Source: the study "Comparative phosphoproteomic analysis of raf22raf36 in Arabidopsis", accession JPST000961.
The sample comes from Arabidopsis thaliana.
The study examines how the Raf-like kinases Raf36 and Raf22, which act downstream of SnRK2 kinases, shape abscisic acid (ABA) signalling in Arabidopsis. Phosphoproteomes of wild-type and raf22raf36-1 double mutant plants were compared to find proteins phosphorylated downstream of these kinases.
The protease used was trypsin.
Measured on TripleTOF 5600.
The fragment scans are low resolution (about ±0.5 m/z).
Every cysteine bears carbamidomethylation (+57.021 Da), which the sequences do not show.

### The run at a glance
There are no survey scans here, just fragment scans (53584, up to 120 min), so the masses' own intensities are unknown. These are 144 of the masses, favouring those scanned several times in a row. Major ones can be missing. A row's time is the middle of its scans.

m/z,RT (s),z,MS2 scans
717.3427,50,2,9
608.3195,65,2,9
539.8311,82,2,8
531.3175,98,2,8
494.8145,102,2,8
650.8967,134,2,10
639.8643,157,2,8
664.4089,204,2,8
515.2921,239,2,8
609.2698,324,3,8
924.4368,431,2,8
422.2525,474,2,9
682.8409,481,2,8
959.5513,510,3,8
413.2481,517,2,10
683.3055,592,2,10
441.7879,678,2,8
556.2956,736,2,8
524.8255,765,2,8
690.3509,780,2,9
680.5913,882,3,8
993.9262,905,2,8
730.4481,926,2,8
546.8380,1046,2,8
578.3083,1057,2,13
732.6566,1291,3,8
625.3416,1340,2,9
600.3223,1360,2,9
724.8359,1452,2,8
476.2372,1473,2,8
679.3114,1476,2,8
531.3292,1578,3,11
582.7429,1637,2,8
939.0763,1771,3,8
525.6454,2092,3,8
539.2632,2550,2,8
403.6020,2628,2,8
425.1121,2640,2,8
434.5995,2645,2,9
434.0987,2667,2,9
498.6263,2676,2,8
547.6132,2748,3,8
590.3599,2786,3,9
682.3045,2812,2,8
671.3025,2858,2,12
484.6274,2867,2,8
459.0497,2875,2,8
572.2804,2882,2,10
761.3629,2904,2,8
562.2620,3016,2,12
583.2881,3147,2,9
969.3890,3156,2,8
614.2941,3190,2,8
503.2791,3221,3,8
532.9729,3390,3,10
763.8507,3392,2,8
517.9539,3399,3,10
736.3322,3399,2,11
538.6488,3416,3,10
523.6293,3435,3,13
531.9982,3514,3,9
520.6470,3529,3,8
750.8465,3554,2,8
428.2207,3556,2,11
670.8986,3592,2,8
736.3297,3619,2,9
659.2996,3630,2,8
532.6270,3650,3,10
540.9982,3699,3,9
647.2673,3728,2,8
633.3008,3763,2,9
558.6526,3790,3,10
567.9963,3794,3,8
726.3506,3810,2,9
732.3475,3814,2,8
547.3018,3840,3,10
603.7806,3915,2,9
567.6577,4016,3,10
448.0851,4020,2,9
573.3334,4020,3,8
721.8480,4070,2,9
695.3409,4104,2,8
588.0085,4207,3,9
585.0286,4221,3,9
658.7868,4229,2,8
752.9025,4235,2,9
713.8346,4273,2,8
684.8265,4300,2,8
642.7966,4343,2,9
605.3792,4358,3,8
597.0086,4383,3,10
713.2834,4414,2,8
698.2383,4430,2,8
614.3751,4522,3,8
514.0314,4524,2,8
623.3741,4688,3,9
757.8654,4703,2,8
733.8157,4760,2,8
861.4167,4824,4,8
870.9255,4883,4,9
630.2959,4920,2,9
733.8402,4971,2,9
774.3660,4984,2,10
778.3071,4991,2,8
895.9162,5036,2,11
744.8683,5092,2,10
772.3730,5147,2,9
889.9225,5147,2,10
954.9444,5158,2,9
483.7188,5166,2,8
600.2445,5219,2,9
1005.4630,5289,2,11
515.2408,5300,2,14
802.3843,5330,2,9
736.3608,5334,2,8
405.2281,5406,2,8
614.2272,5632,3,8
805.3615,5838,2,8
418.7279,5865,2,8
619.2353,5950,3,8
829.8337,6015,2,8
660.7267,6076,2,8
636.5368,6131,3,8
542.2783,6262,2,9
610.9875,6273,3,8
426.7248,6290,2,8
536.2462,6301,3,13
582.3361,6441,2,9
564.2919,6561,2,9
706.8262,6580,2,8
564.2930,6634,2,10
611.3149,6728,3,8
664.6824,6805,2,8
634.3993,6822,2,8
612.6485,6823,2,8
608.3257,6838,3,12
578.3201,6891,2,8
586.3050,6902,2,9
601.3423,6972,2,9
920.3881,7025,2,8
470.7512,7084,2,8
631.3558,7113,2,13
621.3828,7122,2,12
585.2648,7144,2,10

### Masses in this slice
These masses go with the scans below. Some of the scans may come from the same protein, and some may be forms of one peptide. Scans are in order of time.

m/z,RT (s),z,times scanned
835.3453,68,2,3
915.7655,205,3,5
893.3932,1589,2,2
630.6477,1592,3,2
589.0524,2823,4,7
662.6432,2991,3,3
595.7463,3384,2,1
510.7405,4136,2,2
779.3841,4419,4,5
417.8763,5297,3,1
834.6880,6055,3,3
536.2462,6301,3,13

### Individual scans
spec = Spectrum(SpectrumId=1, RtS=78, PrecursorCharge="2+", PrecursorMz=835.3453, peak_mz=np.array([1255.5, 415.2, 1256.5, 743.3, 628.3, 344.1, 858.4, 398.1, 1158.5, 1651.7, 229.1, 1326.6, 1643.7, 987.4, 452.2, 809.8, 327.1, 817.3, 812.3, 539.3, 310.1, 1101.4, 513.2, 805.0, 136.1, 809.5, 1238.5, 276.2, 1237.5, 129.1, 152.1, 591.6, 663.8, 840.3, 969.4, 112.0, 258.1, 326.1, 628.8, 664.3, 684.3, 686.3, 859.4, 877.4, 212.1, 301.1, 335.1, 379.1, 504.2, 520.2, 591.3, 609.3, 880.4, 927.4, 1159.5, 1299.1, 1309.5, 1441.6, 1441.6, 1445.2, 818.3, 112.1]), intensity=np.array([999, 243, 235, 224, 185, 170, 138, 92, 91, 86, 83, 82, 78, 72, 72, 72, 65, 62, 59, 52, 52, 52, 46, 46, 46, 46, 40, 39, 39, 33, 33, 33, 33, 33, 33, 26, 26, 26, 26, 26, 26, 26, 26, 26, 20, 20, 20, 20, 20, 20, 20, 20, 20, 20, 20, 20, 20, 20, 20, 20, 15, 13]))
Fragment ions:
229.1  b(2)
258.1  y(2)-18
276.2  y(2)
326.1  b(3)-18
327.1  b(3)-17
344.1  b(3)
398.1  b(4)-17
415.2  b(4)
628.3  y(9)(2+)
663.8  y(10)(2+)
684.3  y(6)
1237.5  y(9)-18
1238.5  y(9)-17
1255.5  y(9)
1256.5  y(9) M+1
1309.5  y(10)-17
1326.6  y(10)
Possible peptides:
  DLDAY[+79.9663]FT[+79.9663]PITPTR | 40%
  DLDAYFT[+79.9663]PIT[+79.9663]PTR | 30%
  DLDAYFT[+79.9663]PITPT[+79.9663]R | 10%
  DLDAYFTPIT[+79.9663]PT[+79.9663]R | 5%
Positional isomers that this scan does not fully resolve.
Source protein: Jacalin-related lectin 12 (JAL12, Q0WMR0)

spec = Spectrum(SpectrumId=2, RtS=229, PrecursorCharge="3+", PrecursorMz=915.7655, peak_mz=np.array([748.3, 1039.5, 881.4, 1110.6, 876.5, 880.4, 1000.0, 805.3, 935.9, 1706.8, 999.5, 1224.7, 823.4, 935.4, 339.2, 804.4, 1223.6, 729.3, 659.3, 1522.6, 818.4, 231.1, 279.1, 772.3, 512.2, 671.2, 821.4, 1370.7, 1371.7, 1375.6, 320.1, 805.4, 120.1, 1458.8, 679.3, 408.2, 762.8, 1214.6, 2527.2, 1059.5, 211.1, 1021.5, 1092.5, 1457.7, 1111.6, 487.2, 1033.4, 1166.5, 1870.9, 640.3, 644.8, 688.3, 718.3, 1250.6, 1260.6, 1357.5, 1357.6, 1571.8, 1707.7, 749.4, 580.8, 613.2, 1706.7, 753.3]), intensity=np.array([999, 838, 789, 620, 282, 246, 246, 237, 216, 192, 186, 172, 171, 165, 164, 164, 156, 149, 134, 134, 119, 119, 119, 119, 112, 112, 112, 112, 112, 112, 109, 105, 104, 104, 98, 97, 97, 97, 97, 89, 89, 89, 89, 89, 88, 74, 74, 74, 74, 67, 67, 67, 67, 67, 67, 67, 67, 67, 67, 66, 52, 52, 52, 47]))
Fragment ions: nothing assigned
Possible peptides: unassigned

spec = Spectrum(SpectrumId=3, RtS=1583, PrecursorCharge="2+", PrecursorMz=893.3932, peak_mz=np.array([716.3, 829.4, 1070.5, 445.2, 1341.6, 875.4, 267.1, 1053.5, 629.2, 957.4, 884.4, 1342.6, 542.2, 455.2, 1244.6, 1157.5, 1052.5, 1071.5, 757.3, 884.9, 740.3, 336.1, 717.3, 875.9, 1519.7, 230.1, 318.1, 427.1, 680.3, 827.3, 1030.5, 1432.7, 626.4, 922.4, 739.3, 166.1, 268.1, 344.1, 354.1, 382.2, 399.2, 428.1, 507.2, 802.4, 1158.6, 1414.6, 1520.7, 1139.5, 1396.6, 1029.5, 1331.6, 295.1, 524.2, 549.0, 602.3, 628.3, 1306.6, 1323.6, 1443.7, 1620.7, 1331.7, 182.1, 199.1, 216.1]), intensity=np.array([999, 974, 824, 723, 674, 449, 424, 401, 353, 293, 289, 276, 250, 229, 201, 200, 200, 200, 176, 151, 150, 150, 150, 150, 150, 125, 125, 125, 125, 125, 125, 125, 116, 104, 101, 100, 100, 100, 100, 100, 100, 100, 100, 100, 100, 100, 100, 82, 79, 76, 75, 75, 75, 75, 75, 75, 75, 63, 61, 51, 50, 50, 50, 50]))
Fragment ions:
267.1  y(2)-18
399.2  a(4)
427.1  b(4) or y(3)-18
445.2  y(3)
542.2  y(4) or b(5)
629.2  y(5)
739.3  y(6)-18
740.3  y(6)-17
757.3  y(6)
884.4  p-18(2+)
1029.5  b(9)
1139.5  b(10)-18
1157.5  b(10)
1158.6  b(10) M+1
1244.6  y(10) or b(11)
1323.6  b(12)-18
1341.6  b(12)
1342.6  b(12) M+1
Possible peptides:
  ELIADISTWQSPCS[+79.9663]V | 55%
  ELIADISTWQS[+79.9663]PCSV | 30%
Positional isomers that this scan does not fully resolve.
Source protein: Mediator of RNA polymerase II transcription subunit 30 (MED30, Q9FMV4)

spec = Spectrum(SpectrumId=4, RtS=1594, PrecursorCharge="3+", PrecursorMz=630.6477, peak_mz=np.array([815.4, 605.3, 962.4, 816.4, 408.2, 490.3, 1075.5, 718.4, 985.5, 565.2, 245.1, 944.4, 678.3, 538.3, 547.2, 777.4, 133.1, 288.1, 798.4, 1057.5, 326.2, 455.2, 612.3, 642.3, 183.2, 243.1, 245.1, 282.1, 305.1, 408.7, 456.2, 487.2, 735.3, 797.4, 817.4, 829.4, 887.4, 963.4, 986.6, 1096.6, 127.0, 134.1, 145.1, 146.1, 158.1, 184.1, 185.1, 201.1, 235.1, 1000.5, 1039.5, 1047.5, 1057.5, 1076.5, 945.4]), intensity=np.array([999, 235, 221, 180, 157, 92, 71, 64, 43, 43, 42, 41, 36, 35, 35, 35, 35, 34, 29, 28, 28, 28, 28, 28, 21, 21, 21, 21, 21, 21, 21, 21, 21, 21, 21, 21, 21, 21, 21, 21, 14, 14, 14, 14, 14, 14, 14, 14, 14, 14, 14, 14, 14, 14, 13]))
Fragment ions:
243.1  y(2)-17
408.2  b(7)(2+)
605.3  b(5)
678.3  y(12)(2+)
797.4  b(7)-18
798.4  b(7)-17
815.4  b(7) or b(14)(2+)
944.4  b(8)
Possible peptides:
  RTLYAPIEPYSS[+79.9663]GNLK picked at isotope +1 | 25%
  RTLYAPIEPYS[+79.9663]SGNLK picked at isotope +1 | 25%
  RTLYAPIEPY[+79.9663]SSGNLK picked at isotope +1 | 5%
Positional isomers that this scan does not fully resolve.
Source protein: Proline iminopeptidase (PIP, P93732), if the peptide is right

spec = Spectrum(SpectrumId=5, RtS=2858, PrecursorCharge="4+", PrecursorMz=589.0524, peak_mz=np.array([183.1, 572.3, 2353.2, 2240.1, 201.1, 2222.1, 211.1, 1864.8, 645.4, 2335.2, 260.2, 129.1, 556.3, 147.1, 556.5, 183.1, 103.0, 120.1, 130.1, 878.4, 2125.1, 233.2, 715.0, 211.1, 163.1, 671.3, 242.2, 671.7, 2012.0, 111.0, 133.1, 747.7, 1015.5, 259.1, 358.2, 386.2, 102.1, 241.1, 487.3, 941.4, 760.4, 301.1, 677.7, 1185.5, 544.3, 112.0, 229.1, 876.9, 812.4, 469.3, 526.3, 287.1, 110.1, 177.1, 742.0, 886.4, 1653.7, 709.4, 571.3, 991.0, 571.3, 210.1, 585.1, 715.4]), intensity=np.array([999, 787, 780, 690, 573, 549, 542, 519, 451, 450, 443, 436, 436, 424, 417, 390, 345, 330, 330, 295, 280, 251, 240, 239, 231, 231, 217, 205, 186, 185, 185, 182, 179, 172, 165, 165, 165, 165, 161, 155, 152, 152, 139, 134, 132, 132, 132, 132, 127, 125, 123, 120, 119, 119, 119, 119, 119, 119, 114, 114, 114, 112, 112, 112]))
Fragment ions:
129.1  y(1)-18
147.1  y(1)
183.1  b(2)-18
201.1  b(2)
260.2  a(3)
301.1  b(6)(2+)
386.2  y(6)(2+)
571.3  y(4)
671.3  y(11)(2+)
677.7  b(13)(2+)
715.0  y(20)-98(3+)
747.7  y(20)(3+)
876.9  y(15)(2+)
886.4  y(7)
941.4  y(16)(2+)
1185.5  y(10)
1653.7  b(16)
2240.1  y(20)
Possible peptides:
  LSSNAQIAVKRVSLDAEQDT[+79.9663]K | 90%

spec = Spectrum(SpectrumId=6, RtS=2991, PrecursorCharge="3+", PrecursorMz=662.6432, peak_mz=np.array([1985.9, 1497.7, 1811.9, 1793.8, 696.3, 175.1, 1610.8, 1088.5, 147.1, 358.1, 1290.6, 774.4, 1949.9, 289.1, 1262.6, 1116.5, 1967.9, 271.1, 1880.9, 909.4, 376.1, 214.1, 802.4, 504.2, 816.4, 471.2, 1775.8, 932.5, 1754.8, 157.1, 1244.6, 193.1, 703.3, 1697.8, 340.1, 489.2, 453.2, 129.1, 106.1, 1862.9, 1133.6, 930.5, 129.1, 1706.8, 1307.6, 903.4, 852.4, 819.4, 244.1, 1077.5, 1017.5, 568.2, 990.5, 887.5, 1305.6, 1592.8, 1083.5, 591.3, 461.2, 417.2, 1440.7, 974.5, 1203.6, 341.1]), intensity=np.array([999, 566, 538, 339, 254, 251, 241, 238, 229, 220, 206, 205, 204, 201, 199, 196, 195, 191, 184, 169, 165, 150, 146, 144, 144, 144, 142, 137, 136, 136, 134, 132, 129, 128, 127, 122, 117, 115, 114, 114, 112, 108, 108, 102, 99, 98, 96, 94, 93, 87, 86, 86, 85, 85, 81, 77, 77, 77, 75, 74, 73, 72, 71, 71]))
Fragment ions:
129.1  a(1)
157.1  y(1)-18
175.1  y(1)
214.1  y(2)-18
244.1  b(2)
271.1  y(3)-18
289.1  y(3)
358.1  y(4)-18
376.1  y(4)
471.2  y(5)-18
489.2  y(5)
703.3  b(7)
774.4  y(17)-98(2+)
816.4  b(8)
903.4  b(9)
974.5  b(10)
1083.5  y(11)
1497.7  b(15)
1592.8  b(16)-18
1610.8  b(16)
1697.8  b(17)
1754.8  b(18)
1793.8  b(19)-18
1811.9  b(19)
Possible peptides:
  RSPSSTSLSATSGPT[+79.9663]ISGGR | 45%
  RSPSSTSLSATS[+79.9663]GPTISGGR | 30%
  RSPSSTSLSAT[+79.9663]SGPTISGGR | 10%
Positional isomers that this scan does not fully resolve.
Source protein: Uncharacterized protein (C24_LOCUS11992, A0A5S9XA81)

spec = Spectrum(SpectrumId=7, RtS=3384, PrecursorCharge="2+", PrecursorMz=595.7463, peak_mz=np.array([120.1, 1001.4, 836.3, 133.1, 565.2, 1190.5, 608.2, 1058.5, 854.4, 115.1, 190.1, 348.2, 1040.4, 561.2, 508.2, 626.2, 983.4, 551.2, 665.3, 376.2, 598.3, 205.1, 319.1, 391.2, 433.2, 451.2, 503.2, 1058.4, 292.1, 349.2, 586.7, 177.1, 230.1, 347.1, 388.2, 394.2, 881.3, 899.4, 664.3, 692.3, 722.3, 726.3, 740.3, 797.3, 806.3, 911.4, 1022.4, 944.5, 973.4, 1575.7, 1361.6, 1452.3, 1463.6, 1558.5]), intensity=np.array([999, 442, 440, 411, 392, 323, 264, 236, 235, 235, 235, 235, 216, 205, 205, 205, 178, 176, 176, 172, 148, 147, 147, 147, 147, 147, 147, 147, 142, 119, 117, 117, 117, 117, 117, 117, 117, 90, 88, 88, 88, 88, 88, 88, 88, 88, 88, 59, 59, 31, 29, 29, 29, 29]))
Fragment ions: nothing assigned
Possible peptides: unassigned

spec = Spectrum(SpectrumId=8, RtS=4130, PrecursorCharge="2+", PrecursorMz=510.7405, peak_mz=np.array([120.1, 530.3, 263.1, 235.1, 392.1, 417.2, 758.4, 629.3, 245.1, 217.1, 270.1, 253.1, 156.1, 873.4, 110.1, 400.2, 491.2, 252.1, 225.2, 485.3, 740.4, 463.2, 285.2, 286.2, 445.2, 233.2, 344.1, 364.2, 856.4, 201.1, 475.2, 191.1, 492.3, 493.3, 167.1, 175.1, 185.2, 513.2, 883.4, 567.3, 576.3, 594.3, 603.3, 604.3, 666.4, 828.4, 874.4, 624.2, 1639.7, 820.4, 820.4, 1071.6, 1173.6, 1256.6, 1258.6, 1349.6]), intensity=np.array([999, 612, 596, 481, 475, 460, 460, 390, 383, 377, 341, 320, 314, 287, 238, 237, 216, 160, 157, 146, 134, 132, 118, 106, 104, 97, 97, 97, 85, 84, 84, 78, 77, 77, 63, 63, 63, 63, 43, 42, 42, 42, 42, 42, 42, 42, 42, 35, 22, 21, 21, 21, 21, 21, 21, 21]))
Fragment ions:
120.1  a(1)
175.1  y(1)
235.1  a(2)
245.1  b(2)-18
263.1  b(2)
344.1  b(3)-18
400.2  y(3)-17
417.2  y(3)
463.2  a(4)
491.2  b(4)
492.3  b(4) M+1
513.2  y(4)-17
530.3  y(4)
576.3  a(5)
604.3  b(5)
740.4  y(6)-18
758.4  y(6)
828.4  b(7)-18
856.4  y(7)-17
873.4  y(7)
874.4  y(7) M+1
Possible peptides:
  M[+15.9949]DVEIQNR | 75%
  M[+15.9949]DEVIQNR | 25%
These differ by one swap of neighbours.
Source protein: Protein TIC 214 (ycf1, A0A8F5NZY5), if the peptide is right

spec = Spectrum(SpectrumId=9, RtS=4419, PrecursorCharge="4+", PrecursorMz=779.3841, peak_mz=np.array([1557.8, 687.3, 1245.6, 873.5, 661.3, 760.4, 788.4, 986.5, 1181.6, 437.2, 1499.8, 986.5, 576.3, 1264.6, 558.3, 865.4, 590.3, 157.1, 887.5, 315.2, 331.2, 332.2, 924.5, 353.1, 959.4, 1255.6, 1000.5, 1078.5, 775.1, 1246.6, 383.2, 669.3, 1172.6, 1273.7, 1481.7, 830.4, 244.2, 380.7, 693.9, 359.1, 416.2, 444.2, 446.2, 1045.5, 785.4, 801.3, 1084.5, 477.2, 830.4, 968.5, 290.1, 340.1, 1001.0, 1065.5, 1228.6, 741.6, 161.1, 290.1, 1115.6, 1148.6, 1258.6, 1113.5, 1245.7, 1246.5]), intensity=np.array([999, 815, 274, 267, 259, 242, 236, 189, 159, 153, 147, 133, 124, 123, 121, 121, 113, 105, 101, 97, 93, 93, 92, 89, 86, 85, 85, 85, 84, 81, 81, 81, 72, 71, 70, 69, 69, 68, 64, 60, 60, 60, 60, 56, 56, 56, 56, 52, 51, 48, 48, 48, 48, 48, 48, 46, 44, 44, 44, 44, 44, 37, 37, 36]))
Fragment ions: nothing assigned
Possible peptides: unassigned

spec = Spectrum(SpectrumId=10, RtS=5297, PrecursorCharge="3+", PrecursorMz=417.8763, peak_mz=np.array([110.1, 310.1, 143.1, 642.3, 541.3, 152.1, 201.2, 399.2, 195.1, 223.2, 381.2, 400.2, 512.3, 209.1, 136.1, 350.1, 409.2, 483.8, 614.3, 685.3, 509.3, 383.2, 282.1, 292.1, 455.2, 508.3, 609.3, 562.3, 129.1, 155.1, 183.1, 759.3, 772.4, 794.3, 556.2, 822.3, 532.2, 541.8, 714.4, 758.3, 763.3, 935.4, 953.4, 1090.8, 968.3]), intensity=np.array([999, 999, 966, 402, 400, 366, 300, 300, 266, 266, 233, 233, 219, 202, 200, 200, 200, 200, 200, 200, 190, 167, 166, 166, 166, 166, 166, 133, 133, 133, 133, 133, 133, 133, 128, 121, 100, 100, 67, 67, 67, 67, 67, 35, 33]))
Fragment ions:
129.1  b(2)
143.1  b(3)(2+)
292.1  b(6)(2+) or y(3)-18
310.1  y(3)
455.2  b(5)
562.3  y(10)(2+)
714.4  b(7)
Possible peptides:
  AGRGIQMVEFSG | 99%
Source protein: hypothetical protein (AT9943_LOCUS14584, A0A7G2F0P1)

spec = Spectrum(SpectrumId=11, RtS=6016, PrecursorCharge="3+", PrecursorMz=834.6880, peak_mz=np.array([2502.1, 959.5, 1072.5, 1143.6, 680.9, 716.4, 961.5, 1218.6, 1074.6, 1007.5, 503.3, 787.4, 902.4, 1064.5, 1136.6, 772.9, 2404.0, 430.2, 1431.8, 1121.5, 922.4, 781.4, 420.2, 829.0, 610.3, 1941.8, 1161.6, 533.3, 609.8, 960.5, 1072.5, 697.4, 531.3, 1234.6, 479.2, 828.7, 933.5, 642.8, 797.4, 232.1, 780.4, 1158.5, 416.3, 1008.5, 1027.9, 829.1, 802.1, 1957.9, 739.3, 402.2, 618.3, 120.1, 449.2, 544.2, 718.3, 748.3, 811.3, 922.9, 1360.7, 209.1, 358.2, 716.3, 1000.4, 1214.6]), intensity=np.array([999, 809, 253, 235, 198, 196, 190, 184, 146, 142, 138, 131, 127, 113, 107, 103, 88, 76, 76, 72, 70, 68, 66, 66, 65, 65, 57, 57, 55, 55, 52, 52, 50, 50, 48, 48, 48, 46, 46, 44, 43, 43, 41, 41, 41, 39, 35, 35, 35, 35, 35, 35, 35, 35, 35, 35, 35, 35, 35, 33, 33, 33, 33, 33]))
Fragment ions:
232.1  y(2)
430.2  y(7)-98(2+)
479.2  y(7)(2+)
697.4  y(11)-98(2+)
716.4  b(11)(2+)
797.4  b(6)
811.3  y(6)-17
902.4  y(14)(2+)
959.5  b(15)(2+)
1064.5  b(9)-18
1234.6  y(9)
1431.8  b(11)
Possible peptides:
  YELYEVVDAWYNEGWWS[+79.9663]GR | 90%

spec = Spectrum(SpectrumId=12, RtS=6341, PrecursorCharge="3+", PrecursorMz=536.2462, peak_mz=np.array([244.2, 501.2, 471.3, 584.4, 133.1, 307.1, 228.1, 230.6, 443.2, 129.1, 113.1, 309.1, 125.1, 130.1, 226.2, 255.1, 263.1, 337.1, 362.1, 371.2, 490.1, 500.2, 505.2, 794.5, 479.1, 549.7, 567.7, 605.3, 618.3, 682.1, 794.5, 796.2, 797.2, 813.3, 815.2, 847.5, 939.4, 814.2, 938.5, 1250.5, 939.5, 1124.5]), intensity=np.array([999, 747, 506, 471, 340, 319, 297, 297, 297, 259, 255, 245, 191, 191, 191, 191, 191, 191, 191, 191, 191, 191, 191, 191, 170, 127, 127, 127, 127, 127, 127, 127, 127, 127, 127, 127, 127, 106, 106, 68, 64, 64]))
Fragment ions:
226.2  b(2)-18 or y(2)-18
244.2  y(2) or b(2)
362.1  y(6)(2+)
443.2  b(7)(2+)
500.2  b(8)(2+)
549.7  b(9)(2+)
584.4  y(9)(2+)
682.1  y(11)(2+) or b(11)(2+)
Possible peptides:
  DKPVSDY[+79.9663]LVEHQP | 35%
  DKPVS[+79.9663]DYLVEHQP | 20%
  ENQQGDNGGTTIMNK | 5%
Source protein: Acyl-CoA N-acyltransferase with RING/FYVE/PHD-type zinc finger protein (DL3500C, A0A1P8B7I1), if the peptide is right

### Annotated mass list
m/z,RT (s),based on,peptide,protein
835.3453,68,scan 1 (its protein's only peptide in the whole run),DLDAY[+79.9663]FT[+79.9663]PITPTR (site uncertain),JAL12 (rests on one peptide)
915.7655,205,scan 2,unknown,-
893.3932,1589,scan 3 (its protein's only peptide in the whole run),ELIADISTWQSPCS[+79.9663]V (site uncertain),MED30 (rests on one peptide)
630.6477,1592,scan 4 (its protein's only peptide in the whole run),RTLYAPIEPYSS[+79.9663]GNLK picked at isotope +1 (only a guess),"PIP, if the peptide is right (rests on one peptide)"
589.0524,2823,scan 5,LSSNAQIAVKRVSLDAEQDT[+79.9663]K,-
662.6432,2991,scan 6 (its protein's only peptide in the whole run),RSPSSTSLSATSGPT[+79.9663]ISGGR (site uncertain),Uncharacterized protein (A0A5S9XA81) (rests on one peptide)
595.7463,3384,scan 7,unknown,-
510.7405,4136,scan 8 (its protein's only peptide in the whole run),M[+15.9949]DVEIQNR (uncertain),"ycf1, if the peptide is right (rests on one peptide)"
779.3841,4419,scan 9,unknown,-
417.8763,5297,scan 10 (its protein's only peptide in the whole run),AGRGIQMVEFSG,hypothetical protein (A0A7G2F0P1) (rests on one peptide)
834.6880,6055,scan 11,YELYEVVDAWYNEGWWS[+79.9663]GR,-
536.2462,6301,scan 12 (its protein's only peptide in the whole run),DKPVSDY[+79.9663]LVEHQP (only a guess),"Acyl-CoA N-acyltransferase with RING/FYVE/PHD-type zinc finger protein (A0A1P8B7I1), if the peptide is right (rests on one peptide)"